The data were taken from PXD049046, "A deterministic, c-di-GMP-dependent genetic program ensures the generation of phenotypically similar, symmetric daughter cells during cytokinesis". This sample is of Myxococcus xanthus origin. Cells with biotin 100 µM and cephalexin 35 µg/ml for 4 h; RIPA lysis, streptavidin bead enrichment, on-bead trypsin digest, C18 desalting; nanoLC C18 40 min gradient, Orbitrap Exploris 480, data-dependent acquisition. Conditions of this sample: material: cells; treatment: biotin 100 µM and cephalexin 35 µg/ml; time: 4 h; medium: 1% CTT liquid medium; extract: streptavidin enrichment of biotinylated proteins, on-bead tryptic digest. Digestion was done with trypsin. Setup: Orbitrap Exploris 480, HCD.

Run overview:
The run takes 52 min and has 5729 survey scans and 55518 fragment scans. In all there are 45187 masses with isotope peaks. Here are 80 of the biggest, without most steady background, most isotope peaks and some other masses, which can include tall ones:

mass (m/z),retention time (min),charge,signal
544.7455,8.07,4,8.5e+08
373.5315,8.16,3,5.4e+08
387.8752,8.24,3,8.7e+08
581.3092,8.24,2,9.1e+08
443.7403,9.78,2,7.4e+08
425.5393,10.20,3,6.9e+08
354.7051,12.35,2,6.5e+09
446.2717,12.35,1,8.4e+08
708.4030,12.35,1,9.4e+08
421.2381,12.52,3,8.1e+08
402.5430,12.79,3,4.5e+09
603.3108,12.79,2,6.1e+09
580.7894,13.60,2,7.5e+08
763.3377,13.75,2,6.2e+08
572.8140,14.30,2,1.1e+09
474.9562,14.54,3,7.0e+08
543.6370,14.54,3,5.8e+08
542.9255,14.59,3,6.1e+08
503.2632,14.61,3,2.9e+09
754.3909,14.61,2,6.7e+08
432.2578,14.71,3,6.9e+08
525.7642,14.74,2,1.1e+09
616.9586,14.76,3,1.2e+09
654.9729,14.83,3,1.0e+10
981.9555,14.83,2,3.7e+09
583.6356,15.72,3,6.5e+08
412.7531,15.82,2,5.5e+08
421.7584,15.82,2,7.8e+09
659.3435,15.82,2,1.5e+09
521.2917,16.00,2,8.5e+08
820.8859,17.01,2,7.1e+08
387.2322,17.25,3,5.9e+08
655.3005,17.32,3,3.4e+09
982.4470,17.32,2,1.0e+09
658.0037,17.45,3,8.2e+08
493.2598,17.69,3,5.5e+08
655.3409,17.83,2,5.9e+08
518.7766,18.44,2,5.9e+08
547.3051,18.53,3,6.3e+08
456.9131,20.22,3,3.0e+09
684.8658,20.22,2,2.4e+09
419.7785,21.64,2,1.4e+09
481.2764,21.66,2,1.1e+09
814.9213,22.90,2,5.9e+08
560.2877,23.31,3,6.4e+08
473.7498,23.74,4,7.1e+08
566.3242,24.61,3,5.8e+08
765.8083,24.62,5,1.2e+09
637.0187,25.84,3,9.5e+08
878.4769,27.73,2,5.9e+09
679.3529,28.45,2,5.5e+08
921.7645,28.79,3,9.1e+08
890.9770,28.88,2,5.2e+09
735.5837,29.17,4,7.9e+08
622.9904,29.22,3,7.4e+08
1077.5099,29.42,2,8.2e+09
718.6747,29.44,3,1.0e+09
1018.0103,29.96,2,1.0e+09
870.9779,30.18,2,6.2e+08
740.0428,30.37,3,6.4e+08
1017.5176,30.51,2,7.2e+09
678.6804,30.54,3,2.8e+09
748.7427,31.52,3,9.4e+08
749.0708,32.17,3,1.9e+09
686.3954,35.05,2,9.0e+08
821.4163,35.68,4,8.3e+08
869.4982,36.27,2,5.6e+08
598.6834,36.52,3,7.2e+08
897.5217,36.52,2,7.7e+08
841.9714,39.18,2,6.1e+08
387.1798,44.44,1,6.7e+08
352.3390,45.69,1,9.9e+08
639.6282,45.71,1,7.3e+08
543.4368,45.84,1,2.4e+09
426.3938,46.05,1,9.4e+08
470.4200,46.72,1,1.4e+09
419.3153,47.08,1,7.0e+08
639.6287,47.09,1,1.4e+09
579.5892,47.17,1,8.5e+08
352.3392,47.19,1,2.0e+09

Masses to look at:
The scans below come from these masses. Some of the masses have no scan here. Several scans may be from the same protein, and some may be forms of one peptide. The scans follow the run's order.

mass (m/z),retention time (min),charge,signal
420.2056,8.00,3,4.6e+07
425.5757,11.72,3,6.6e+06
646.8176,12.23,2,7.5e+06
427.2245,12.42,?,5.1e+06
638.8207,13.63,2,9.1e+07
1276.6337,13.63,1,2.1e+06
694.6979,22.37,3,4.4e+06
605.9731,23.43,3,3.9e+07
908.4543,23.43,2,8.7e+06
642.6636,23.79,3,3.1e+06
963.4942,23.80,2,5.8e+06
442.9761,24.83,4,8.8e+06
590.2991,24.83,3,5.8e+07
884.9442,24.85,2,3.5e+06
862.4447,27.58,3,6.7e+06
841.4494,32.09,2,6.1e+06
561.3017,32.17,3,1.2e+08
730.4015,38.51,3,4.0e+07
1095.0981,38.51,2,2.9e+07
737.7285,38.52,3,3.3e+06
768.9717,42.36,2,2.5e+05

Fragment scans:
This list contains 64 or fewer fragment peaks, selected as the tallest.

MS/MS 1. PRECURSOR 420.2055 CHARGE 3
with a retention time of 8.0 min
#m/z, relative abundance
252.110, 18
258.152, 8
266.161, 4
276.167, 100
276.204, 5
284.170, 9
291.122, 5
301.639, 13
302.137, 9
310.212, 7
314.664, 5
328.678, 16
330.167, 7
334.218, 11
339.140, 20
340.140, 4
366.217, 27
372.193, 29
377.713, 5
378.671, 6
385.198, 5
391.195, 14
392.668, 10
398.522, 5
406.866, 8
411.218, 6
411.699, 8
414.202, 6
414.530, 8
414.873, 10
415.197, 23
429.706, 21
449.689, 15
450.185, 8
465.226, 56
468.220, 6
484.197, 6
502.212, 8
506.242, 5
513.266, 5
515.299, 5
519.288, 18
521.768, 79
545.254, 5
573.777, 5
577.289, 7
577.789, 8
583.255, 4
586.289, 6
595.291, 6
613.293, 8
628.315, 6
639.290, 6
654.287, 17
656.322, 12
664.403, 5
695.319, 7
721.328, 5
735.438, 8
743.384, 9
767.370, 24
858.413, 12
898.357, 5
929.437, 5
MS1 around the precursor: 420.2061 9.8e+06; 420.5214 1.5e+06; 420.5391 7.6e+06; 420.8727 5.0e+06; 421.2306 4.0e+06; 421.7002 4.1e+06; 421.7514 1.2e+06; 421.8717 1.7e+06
Best candidate: SELADSHKDTR, 99%
Peak labels: 276.167 y2; 391.195 y3; 519.288 y4; 328.678 y5^2; 743.384 y6; 372.193 y6^2; 858.413 y7; 429.706 y7^2; 929.437 y8; 465.226 y8^2; 521.768 y9^2; 586.289 y10^2; 330.167 b3; 258.152 y2-H2O; 577.289 y10-H2O^2; 414.202 p-H2O^3; 414.530 p-NH3^3; 266.161 int(HK); 468.220 int(DSHK); 577.789 y10-H2O^2+i

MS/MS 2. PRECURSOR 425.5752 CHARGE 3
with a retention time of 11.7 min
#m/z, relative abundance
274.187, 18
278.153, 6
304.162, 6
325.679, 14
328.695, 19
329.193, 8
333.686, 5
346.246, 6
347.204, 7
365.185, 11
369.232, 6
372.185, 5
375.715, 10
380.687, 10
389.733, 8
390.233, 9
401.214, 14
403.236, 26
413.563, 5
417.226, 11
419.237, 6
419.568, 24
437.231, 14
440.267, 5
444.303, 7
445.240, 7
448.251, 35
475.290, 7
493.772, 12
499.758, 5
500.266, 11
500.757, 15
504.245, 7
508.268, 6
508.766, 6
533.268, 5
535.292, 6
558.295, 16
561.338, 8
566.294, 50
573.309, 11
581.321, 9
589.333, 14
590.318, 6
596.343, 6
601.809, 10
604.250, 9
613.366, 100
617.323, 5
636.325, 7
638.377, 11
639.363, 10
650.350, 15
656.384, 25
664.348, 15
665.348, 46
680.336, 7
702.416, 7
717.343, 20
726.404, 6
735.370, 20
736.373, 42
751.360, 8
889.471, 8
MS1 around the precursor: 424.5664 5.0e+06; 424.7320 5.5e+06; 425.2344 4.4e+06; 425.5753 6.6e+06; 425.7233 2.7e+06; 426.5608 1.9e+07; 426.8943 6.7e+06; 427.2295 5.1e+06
Best candidate: LKEAMLNEAKK, 90%
Peak labels: 346.246 y3; 475.290 y4; 589.333 y5; 702.416 y6; 581.321 y10^2; 573.309 b5; 500.757 b9^2; 508.268 y9-H2O^2; 278.153 b5-H2O^2; 508.766 y9-H2O^2+i

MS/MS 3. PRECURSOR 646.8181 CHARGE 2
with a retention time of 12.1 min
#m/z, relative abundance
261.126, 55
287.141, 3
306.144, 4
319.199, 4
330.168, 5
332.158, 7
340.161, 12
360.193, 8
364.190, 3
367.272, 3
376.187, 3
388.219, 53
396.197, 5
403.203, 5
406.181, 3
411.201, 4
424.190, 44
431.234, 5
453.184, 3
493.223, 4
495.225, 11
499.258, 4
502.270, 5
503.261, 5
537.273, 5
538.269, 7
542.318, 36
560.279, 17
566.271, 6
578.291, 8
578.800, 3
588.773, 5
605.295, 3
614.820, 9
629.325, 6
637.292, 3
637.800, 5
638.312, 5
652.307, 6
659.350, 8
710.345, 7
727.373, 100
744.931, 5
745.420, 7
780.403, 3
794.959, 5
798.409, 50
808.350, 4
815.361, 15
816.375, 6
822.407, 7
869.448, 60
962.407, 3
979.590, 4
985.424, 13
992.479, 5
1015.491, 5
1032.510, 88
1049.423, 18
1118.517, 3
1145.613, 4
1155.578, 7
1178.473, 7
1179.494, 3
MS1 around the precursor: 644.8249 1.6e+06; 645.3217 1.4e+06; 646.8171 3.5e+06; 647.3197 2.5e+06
Best candidate: M[Oxidation]IYAAPNQPGSK, 99%
Peak labels: 388.219 y4; 727.373 y7; 364.190 y7^2; 798.409 y8; 869.448 y9; 1032.510 y10; 261.126 b2; 424.190 b3; 495.225 b4; 710.345 y7-NH3; 780.403 y8-H2O; 1015.491 y10-NH3; 360.193 b3-CH4SO; 406.181 b3-H2O; 396.197 a3; 614.820 p-CH4SO^2; 638.312 p-NH3^2; 306.144 int(YAA); 340.161 int(PNQ); 411.201 int(APNQ)

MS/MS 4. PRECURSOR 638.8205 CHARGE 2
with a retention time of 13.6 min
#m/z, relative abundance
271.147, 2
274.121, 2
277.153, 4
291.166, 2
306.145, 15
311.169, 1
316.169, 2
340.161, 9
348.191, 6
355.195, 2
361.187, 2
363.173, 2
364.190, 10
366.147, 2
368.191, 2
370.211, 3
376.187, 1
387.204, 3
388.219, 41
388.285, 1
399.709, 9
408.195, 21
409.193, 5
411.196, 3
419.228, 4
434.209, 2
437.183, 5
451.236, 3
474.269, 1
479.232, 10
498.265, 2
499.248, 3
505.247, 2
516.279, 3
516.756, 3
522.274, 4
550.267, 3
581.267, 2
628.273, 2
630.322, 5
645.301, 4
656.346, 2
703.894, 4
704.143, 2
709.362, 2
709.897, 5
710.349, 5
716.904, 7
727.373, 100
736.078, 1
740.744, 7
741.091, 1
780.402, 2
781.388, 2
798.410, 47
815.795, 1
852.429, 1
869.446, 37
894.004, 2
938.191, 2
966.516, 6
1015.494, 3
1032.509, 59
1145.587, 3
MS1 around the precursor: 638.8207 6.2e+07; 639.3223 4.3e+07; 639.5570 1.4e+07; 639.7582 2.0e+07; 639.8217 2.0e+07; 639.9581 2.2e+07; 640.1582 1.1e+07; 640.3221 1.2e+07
Relative to scan 3, this peptide measures about 16.00 Da lighter. The peaks in common include that scan's y4, y7, y7^2, y8, y9 and y10. Moved by the same mass: that scan's b3 to 408.195, b4 to 479.232.
Best candidate: MIYAAPNQPGSK, 99%
Peak labels: 291.166 y3; 388.219 y4; 516.279 y5; 630.322 y6; 727.373 y7; 364.190 y7^2; 798.410 y8; 399.709 y8^2; 869.446 y9; 1032.509 y10; 516.756 y10^2; 1145.587 y11; 408.195 b3; 479.232 b4; 550.267 b5; 370.211 y4-H2O; 498.265 y5-H2O; 499.248 y5-NH3; 709.362 y7-H2O; 710.349 y7-NH3; 780.402 y8-H2O; 781.388 y8-NH3; 451.236 a4; 522.274 a5; 277.153 int(IY); 306.145 int(YAA); 340.161 int(PNQ); 348.191 int(IYA); 411.196 int(APNQ); 419.228 int(IYAA); 581.267 int(PNQPGS)

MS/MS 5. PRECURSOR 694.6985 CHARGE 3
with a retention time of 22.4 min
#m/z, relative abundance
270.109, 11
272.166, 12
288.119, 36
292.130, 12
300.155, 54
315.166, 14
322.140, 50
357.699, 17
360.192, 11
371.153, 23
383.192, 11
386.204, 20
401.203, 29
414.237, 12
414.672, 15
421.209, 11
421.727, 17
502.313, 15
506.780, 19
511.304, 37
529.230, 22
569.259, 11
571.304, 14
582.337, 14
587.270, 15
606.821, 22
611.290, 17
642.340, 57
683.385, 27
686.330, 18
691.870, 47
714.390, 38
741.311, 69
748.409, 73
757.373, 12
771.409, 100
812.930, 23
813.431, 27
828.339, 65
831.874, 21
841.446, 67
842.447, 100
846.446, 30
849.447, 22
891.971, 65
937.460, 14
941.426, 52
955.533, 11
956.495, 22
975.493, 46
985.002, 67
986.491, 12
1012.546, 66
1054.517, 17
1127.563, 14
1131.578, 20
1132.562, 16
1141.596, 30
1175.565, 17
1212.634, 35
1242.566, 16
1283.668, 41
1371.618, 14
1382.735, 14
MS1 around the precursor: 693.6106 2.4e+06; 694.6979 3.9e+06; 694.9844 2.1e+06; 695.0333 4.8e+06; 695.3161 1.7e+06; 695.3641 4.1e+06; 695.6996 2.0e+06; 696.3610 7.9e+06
Best candidate: LGETGELVAAEGLAGPDQAKR, 99%
Peak labels: 502.313 y4; 714.390 y6; 357.699 y6^2; 771.409 y7; 386.204 y7^2; 842.447 y8; 421.727 y8^2; 955.533 y9; 1012.546 y10; 506.780 y10^2; 1141.596 y11; 571.304 y11^2; 1212.634 y12; 606.821 y12^2; 1283.668 y13; 642.340 y13^2; 1382.735 y14; 691.870 y14^2; 748.409 y15^2; 812.930 y16^2; 841.446 y17^2; 891.971 y18^2; 956.495 y19^2; 985.002 y20^2; 300.155 b3; 401.203 b4; 587.270 b6; 1127.563 b12; 383.192 b4-H2O; 569.259 b6-H2O; 270.109 int(GPD); 288.119 int(GET); 813.431 y16^2+i

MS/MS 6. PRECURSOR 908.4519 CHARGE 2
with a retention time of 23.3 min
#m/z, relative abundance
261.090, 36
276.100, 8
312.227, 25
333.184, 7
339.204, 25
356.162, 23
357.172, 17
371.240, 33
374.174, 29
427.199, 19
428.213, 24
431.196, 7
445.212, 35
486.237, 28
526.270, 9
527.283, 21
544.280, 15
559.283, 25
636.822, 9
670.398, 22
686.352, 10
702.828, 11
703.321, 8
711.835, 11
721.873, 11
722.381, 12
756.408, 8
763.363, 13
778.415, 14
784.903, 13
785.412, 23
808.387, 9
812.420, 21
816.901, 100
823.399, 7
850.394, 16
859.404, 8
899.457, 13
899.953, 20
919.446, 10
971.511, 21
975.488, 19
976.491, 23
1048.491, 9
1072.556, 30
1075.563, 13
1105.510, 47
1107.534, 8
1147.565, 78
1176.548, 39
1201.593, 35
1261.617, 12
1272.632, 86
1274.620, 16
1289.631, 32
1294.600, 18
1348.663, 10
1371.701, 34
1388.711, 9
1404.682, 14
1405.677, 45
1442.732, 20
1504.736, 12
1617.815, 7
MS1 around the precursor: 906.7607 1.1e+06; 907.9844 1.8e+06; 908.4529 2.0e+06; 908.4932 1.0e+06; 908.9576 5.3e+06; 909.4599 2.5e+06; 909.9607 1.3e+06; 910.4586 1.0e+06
Best candidate: EMLAVAETWDNGKPVR, 99%
Peak labels: 371.240 y3; 670.398 y6; 971.511 y8; 1072.556 y9; 1201.593 y10; 1272.632 y11; 636.822 y11^2; 1371.701 y12; 686.352 y12^2; 1442.732 y13; 721.873 y13^2; 778.415 y14^2; 261.090 b2; 374.174 b3; 445.212 b4; 544.280 b5; 356.162 b3-H2O; 427.199 b4-H2O; 526.270 b5-H2O; 899.457 p-H2O^2; 899.953 p-H2O^2+i

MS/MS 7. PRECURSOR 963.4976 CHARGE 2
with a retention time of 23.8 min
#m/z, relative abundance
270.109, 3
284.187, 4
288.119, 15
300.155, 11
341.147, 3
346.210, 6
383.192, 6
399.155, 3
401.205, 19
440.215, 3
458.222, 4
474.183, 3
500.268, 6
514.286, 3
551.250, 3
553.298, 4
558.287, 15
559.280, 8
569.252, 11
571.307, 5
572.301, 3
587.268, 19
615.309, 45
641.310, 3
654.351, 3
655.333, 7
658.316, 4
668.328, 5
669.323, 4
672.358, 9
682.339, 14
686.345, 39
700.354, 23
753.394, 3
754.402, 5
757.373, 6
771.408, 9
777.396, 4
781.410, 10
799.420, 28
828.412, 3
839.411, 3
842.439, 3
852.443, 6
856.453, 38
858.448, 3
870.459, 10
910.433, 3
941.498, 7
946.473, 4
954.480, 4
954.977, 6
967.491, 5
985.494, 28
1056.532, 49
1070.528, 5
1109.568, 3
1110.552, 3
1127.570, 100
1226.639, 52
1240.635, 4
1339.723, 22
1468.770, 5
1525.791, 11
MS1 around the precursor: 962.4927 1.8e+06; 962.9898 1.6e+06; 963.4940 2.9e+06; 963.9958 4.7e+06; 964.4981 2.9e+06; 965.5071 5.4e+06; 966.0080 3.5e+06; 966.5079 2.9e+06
Against scan 5, the neutral mass is about 156.09 Da lighter. Recurring here: that scan's b3, b4, b6 and b12. Moved by the same mass: that scan's y4 to 346.210 (y3 here), y6 to 558.287 (y5 here), y7 to 615.309 (y6 here), y8 to 686.345 (y7 here), y10 to 856.453 (y9 here).
Best candidate: LGETGELVAAEGLAGPDQAK, 99%
Peak labels: 346.210 y3; 558.287 y5; 615.309 y6; 686.345 y7; 856.453 y9; 985.494 y10; 1056.532 y11; 1226.639 y13; 1339.723 y14; 1468.770 y15; 1525.791 y16; 300.155 b3; 401.205 b4; 458.222 b5; 587.268 b6; 700.354 b7; 799.420 b8; 870.459 b9; 941.498 b10; 1070.528 b11; 1127.570 b12; 1240.635 b13; 668.328 y7-H2O; 669.323 y7-NH3; 967.491 y10-H2O; 1110.552 y12-NH3; 754.402 y16-H2O^2; 383.192 b4-H2O; 440.215 b5-H2O; 569.252 b6-H2O; 682.339 b7-H2O; 781.410 b8-H2O; 852.443 b9-H2O; 672.358 a7; 954.480 p-H2O^2; 954.977 p-NH3^2; 270.109 int(GPD); 288.119 int(GET); 341.147 int(PDQ)

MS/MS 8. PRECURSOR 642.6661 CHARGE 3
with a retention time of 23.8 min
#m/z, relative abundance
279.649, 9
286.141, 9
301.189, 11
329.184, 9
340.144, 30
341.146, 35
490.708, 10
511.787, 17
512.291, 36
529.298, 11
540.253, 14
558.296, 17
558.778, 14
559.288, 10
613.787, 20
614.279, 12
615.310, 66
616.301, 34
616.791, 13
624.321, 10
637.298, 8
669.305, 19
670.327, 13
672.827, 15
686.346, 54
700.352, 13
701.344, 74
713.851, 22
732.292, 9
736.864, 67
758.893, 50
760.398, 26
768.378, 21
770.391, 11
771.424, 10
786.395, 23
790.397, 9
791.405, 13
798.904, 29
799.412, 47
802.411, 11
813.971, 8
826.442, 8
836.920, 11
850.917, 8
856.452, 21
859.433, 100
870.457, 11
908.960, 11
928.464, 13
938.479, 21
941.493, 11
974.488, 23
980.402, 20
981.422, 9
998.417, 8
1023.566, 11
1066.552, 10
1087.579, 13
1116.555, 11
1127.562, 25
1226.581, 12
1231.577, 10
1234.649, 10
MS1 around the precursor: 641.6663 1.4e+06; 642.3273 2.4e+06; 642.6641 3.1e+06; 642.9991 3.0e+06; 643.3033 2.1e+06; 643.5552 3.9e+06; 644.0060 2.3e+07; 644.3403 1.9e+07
Same neutral mass as scan 7, at another charge and at about the same time. The peaks in common include that scan's b8, b9, b10, b12, y5, y6, y7 and y9.
Best candidate: LGETGELVAAEGLAGPDQAK, 90%
Peak labels: 558.296 y5; 279.649 y5^2; 615.310 y6; 686.346 y7; 856.452 y9; 700.352 b7; 799.412 b8; 870.457 b9; 941.493 b10; 1127.562 b12; 329.184 y3-NH3; 771.424 a8; 341.146 int(PDQ)

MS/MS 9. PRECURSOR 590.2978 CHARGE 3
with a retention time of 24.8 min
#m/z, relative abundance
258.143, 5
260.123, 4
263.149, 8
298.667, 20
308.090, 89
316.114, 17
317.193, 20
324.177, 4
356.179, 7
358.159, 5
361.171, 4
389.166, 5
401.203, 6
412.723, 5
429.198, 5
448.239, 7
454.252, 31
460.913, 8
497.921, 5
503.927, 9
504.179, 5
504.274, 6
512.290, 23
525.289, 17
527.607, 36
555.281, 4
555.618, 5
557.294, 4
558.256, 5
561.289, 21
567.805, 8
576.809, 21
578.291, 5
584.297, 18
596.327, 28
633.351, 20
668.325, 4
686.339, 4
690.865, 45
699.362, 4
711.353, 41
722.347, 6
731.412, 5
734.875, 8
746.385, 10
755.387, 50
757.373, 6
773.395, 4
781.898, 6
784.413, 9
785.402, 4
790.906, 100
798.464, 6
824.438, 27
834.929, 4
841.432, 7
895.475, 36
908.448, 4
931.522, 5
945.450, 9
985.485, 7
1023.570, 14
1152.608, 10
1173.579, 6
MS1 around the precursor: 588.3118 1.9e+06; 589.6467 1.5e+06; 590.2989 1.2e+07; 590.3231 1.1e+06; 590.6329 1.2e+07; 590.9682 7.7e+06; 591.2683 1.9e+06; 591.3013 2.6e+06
Best candidate: STAEDIEKALDAAHAAR, 99%
Peak labels: 317.193 y3; 454.252 y4; 525.289 y5; 263.149 y5^2; 596.327 y6; 298.667 y6^2; 711.353 y7; 356.179 y7^2; 824.438 y8; 412.723 y8^2; 895.475 y9; 448.239 y9^2; 1023.570 y10; 512.290 y10^2; 1152.608 y11; 576.809 y11^2; 633.351 y12^2; 690.865 y13^2; 755.387 y14^2; 503.927 y14^3; 790.906 y15^2; 527.607 y15^3; 841.432 y16^2; 561.289 y16^3; 260.123 b3; 389.166 b4; 945.450 b9; 567.805 y11-H2O^2; 746.385 y14-H2O^2; 781.898 y15-H2O^2; 429.198 b8-NH3^2; 361.171 a4; 584.297 p-H2O^3; 258.143 int(EK); 316.114 int(AED); 358.159 int(EDI)

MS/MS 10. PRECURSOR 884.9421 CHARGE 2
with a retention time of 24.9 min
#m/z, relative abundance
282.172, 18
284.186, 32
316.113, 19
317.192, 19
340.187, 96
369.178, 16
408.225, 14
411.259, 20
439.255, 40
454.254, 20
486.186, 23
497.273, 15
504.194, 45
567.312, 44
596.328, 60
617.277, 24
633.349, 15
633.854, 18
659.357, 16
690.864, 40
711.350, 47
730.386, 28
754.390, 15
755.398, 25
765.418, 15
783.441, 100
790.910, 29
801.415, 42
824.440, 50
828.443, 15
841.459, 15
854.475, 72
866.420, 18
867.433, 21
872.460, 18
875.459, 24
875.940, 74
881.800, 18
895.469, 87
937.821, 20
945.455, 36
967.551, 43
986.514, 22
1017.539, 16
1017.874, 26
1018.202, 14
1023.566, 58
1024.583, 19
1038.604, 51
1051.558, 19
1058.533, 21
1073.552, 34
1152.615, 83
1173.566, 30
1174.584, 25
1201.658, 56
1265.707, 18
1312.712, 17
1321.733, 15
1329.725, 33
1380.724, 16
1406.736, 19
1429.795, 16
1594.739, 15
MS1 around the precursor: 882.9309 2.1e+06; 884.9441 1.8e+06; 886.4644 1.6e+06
The same neutral mass as scan 9, at another charge and at about the same time. Recurring here: scan 9's y8, y9, y10, y11, y12^2, y13^2, y14^2 and y15^2.
Best candidate: STAEDIEKALDAAHAAR, 99%
Peak labels: 317.192 y3; 454.254 y4; 596.328 y6; 711.350 y7; 824.440 y8; 895.469 y9; 1023.566 y10; 1152.615 y11; 1265.707 y12; 633.349 y12^2; 1380.724 y13; 690.864 y13^2; 755.398 y14^2; 790.910 y15^2; 504.194 b5; 617.277 b6; 945.455 b9; 1058.533 b10; 1173.566 b11; 1594.739 b16; 486.186 b5-H2O; 875.940 p-H2O^2; 316.113 int(AED); 633.854 y12^2+i

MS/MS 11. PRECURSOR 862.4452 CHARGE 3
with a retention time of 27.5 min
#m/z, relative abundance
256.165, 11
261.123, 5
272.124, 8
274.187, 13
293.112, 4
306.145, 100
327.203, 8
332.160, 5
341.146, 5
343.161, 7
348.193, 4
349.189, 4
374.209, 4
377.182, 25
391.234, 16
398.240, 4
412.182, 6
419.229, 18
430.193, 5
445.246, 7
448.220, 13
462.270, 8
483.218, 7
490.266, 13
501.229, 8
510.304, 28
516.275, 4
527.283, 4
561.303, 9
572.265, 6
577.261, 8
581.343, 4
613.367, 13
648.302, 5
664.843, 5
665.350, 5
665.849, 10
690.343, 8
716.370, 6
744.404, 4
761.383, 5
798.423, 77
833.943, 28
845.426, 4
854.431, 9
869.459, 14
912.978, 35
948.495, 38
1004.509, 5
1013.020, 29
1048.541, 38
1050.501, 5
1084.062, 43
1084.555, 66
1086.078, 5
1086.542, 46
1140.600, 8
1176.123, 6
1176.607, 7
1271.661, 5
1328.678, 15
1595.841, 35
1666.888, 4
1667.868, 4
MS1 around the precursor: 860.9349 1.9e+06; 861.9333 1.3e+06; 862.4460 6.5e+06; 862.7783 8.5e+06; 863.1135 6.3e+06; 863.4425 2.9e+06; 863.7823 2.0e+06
Best candidate: AYAIAAEASAAPGLGGKPMNMPIEVR, 99%
Peak labels: 274.187 y2; 613.367 y5; 744.404 y6; 1086.542 y9; 1271.661 y11; 1328.678 y12; 664.843 y12^2; 1595.841 y15; 798.423 y15^2; 1666.888 y16; 833.943 y16^2; 869.459 y17^2; 912.978 y18^2; 948.495 y19^2; 1013.020 y20^2; 1048.541 y21^2; 1084.062 y22^2; 1140.600 y23^2; 1176.123 y24^2; 306.145 b3; 419.229 b4; 490.266 b5; 561.303 b6; 690.343 b7; 761.383 b8; 1004.509 y20-NH3^2; 391.234 a4; 462.270 a5; 256.165 int(AIA); 272.124 int(AAE); 327.203 int(AIAA); 343.161 int(AAEA); 348.193 int(YAI); 510.304 int(PGLGGK); 665.350 y12^2+i; 1084.555 y22^2+i

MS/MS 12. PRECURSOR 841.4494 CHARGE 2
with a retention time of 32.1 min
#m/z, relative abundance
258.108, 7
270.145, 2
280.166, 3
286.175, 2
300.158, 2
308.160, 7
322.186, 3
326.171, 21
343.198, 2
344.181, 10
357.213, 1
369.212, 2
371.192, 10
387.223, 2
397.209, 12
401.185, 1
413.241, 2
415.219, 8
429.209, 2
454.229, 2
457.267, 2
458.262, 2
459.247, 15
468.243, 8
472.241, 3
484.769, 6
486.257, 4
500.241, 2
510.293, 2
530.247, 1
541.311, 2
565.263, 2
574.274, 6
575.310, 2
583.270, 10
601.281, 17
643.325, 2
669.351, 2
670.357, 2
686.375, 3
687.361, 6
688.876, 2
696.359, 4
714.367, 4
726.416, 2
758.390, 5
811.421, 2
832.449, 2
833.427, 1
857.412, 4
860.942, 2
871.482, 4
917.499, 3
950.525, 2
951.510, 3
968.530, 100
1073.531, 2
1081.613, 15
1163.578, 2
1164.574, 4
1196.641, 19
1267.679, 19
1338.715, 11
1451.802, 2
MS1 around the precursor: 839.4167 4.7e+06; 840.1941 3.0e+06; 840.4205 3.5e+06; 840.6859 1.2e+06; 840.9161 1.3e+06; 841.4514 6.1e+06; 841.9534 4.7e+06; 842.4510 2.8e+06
Best candidate: ETLAADIPLAIDHFR, 99%
Peak labels: 322.186 y2; 459.247 y3; 574.274 y4; 687.361 y5; 758.390 y6; 871.482 y7; 968.530 y8; 484.769 y8^2; 1081.613 y9; 541.311 y9^2; 1196.641 y10; 1267.679 y11; 1338.715 y12; 1451.802 y13; 344.181 b3; 415.219 b4; 486.257 b5; 601.281 b6; 714.367 b7; 811.421 b8; 669.351 y5-H2O; 950.525 y8-H2O; 951.510 y8-NH3; 326.171 b3-H2O; 397.209 b4-H2O; 468.243 b5-H2O; 583.270 b6-H2O; 696.359 b7-H2O; 387.223 a4; 458.262 a5; 686.375 a7; 832.449 p-H2O^2; 258.108 int(AAD); 286.175 int(TLA); 300.158 int(ADI); 357.213 int(TLAA); 371.192 int(LAAD); 413.241 int(LAID); 510.293 int(PLAID)

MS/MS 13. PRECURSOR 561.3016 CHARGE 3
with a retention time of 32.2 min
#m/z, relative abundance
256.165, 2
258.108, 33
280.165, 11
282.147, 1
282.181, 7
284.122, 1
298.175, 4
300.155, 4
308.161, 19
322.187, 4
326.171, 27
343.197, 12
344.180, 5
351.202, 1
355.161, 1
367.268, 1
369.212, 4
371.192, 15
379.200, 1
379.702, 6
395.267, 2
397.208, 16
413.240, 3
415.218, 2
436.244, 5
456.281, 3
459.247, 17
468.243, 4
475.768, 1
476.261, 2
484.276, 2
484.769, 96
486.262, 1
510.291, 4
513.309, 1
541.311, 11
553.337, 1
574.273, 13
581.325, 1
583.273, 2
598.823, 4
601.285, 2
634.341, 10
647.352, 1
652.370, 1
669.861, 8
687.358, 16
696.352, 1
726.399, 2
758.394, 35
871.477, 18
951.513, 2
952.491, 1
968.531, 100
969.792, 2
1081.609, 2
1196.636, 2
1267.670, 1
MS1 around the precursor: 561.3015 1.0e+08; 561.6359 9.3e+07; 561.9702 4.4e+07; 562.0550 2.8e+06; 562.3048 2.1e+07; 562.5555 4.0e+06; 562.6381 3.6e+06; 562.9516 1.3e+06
The same neutral mass as scan 12, at another charge and at about the same time. Recurring here: that scan's y6, y7, y8, y8^2, y9, y9^2, y10 and y11.
Best candidate: ETLAADIPLAIDHFR, 99%
Peak labels: 322.187 y2; 459.247 y3; 574.273 y4; 687.358 y5; 758.394 y6; 379.702 y6^2; 871.477 y7; 436.244 y7^2; 968.531 y8; 484.769 y8^2; 1081.609 y9; 541.311 y9^2; 1196.636 y10; 598.823 y10^2; 1267.670 y11; 634.341 y11^2; 669.861 y12^2; 726.399 y13^2; 344.180 b3; 415.218 b4; 486.262 b5; 601.285 b6; 371.192 y6-NH3^2; 951.513 y8-NH3; 475.768 y8-H2O^2; 476.261 y8-NH3^2; 326.171 b3-H2O; 397.208 b4-H2O; 468.243 b5-H2O; 583.273 b6-H2O; 696.352 b7-H2O; 256.165 int(LAA); 258.108 int(AAD); 282.181 int(PLA); 300.155 int(ADI); 395.267 int(IPLA); 413.240 int(LAID); 510.291 int(PLAID); 647.352 int(PLAIDH)

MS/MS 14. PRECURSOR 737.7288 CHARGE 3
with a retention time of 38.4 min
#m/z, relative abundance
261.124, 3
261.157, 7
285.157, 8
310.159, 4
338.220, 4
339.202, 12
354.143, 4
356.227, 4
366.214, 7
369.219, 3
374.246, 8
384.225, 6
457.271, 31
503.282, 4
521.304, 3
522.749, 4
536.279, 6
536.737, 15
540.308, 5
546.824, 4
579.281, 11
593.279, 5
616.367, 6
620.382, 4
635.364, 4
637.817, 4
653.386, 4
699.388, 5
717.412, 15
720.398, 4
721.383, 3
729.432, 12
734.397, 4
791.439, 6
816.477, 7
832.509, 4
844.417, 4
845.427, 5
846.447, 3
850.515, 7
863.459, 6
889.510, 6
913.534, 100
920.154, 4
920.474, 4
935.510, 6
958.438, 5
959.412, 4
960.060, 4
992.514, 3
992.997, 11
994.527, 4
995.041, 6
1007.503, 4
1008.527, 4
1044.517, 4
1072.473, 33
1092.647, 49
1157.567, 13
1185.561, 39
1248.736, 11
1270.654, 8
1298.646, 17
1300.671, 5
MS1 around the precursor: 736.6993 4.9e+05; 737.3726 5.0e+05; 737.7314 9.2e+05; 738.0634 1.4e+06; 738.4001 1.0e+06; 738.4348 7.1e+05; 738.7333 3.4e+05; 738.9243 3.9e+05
Best candidate: LIMQYASENLIPVTLELGGK plus a sodium ion in place of a proton (+21.982 Da), site not determined, 90%
Peak labels: 261.157 y3; 374.246 y4; 503.282 y5; 616.367 y6; 717.412 y7; 816.477 y8; 913.534 y9; 457.271 y9^2; 863.459 y16^2; 992.997 y18^2; 958.438 b8; 1072.473 b9; 1185.561 b10; 1298.646 b11; 356.227 y4-H2O; 1157.567 a10; 1270.654 a11; 653.386 int(PVTLEL)

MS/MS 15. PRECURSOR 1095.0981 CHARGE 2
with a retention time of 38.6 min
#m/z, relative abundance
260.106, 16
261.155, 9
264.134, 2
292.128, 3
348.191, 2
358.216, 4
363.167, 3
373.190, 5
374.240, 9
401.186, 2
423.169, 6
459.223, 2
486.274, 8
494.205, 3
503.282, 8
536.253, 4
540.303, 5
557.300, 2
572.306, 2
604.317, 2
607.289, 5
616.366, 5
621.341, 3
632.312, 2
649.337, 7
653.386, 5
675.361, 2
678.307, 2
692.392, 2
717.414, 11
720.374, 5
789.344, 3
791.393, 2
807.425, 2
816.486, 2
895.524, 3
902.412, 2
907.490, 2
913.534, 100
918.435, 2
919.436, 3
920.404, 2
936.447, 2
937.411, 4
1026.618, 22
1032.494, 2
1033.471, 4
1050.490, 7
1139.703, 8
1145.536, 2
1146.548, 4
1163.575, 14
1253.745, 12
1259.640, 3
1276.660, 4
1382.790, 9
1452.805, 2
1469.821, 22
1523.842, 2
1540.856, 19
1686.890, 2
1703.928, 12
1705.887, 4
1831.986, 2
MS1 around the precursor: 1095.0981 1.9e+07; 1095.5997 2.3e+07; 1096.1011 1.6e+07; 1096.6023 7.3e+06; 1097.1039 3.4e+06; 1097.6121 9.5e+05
Relative to scan 14, the neutral mass is about 21.98 Da lighter. The peaks in common include that scan's y3, y4, y5, y6, y7, y8 and y9. Moved by the same mass: that scan's b8 to 936.447, b9 to 1050.490, b10 to 1163.575, b11 to 1276.660.
Best candidate: LIMQYASENLIPVTLELGGK, 99%
Peak labels: 261.155 y3; 374.240 y4; 503.282 y5; 616.366 y6; 717.414 y7; 816.486 y8; 913.534 y9; 1026.618 y10; 1139.703 y11; 1253.745 y12; 1382.790 y13; 1469.821 y14; 1540.856 y15; 1703.928 y16; 1831.986 y17; 358.216 b3; 486.274 b4; 649.337 b5; 720.374 b6; 936.447 b8; 1050.490 b9; 1163.575 b10; 1276.660 b11; 895.524 y9-H2O; 1452.805 y14-NH3; 1523.842 y15-NH3; 907.490 y17-H2O^2; 632.312 b5-NH3; 918.435 b8-H2O; 1033.471 b9-NH3; 1146.548 b10-NH3; 1259.640 b11-NH3; 621.341 a5; 260.106 int(MQ); 264.134 int(QY-CO); 292.128 int(QY); 363.167 int(QYA); 373.190 int(IMQ); 423.169 int(MQY); 494.205 int(MQYA); 536.253 int(IMQY); 540.303 int(PVTLE); 653.386 int(PVTLEL)

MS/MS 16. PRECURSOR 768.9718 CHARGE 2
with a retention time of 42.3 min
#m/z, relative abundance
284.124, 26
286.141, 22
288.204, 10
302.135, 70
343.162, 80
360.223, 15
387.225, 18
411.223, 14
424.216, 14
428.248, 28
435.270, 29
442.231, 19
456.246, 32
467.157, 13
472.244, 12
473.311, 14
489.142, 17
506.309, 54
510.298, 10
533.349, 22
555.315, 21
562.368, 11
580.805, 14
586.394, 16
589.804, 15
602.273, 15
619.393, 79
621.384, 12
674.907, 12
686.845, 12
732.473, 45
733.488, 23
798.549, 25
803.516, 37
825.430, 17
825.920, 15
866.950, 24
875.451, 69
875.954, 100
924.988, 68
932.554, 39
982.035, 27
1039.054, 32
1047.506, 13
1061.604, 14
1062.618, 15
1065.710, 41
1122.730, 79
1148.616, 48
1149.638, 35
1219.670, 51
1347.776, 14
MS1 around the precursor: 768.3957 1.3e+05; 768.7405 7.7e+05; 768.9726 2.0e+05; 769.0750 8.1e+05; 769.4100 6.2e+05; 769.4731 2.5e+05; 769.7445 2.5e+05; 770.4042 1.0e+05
Best candidate: VSDIGPGLLVLLGVGK, 90%
Peak labels: 360.223 y4; 473.311 y5; 586.394 y6; 798.549 y8; 1065.710 y11; 1122.730 y12; 302.135 b3; 472.244 b5; 284.124 b3-H2O; 286.141 int(DIG)
Probable co-eluting peptide: GGIDLVTDADKASEEALLAFIR [z=3] - 288.204 y2; 343.162 b4; 435.270 y3; 456.246 b5; 506.309 y4; 555.315 b6; 619.393 y5; 803.516 y7; 1061.604 y9; 1219.670 y11; 1347.776 y12

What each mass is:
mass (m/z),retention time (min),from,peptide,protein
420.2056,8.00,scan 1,SELADSHKDTR,ahpD
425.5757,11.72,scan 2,LKEAMLNEAKK,ahpD
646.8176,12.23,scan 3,M[Oxidation]IYAAPNQPGSK,Aldehyde dehydrogenase family protein (Q1D2C8)
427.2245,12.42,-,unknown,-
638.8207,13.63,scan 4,MIYAAPNQPGSK,Aldehyde dehydrogenase family protein (Q1D2C8)
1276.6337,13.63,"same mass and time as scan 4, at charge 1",MIYAAPNQPGSK,Aldehyde dehydrogenase family protein (Q1D2C8)
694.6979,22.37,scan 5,LGETGELVAAEGLAGPDQAKR,DGPF domain protein (Q1D1B5)
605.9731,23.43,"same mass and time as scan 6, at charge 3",EMLAVAETWDNGKPVR,Aldehyde dehydrogenase family protein (Q1D2C8)
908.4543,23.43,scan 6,EMLAVAETWDNGKPVR,Aldehyde dehydrogenase family protein (Q1D2C8)
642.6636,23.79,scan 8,LGETGELVAAEGLAGPDQAK,DGPF domain protein (Q1D1B5)
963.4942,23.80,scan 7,LGETGELVAAEGLAGPDQAK,DGPF domain protein (Q1D1B5)
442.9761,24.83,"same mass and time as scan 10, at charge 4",STAEDIEKALDAAHAAR,Aldehyde dehydrogenase family protein (Q1D2C8)
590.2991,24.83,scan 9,STAEDIEKALDAAHAAR,Aldehyde dehydrogenase family protein (Q1D2C8)
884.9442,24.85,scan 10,STAEDIEKALDAAHAAR,Aldehyde dehydrogenase family protein (Q1D2C8)
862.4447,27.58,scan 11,AYAIAAEASAAPGLGGKPMNMPIEVR,DGPF domain protein (Q1D1B5)
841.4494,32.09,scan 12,ETLAADIPLAIDHFR,Aldehyde dehydrogenase family protein (Q1D2C8)
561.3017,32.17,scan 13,ETLAADIPLAIDHFR,Aldehyde dehydrogenase family protein (Q1D2C8)
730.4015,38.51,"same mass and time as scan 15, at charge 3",LIMQYASENLIPVTLELGGK,Aldehyde dehydrogenase family protein (Q1D2C8)
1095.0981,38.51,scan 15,LIMQYASENLIPVTLELGGK,Aldehyde dehydrogenase family protein (Q1D2C8)
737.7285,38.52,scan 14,"LIMQYASENLIPVTLELGGK plus a sodium ion in place of a proton (+21.982 Da), site not determined",Aldehyde dehydrogenase family protein (Q1D2C8)
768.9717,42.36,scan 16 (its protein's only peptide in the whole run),VSDIGPGLLVLLGVGK,dtd (rests on one peptide)

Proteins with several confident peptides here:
- Scans 1 and 2: 2 peptides of Alkyl hydroperoxide reductase AhpD (ahpD, Q1DC08). These scans cover residues 9-19 and 52-62 of its 174 residues.
- Scans 3, 4, 6, 9, 10, 12, 13, 14 and 15: 5 peptides of Aldehyde dehydrogenase family protein (MXAN_5040, Q1D2C8). These scans cover residues 1-12, 53-69, 96-126 and 247-266 of its 506 residues.
- Scans 5, 7, 8 and 11: 3 peptides of DGPF domain protein (MXAN_5411, Q1D1B5). These scans cover residues 33-53 and 89-114 of its 125 residues.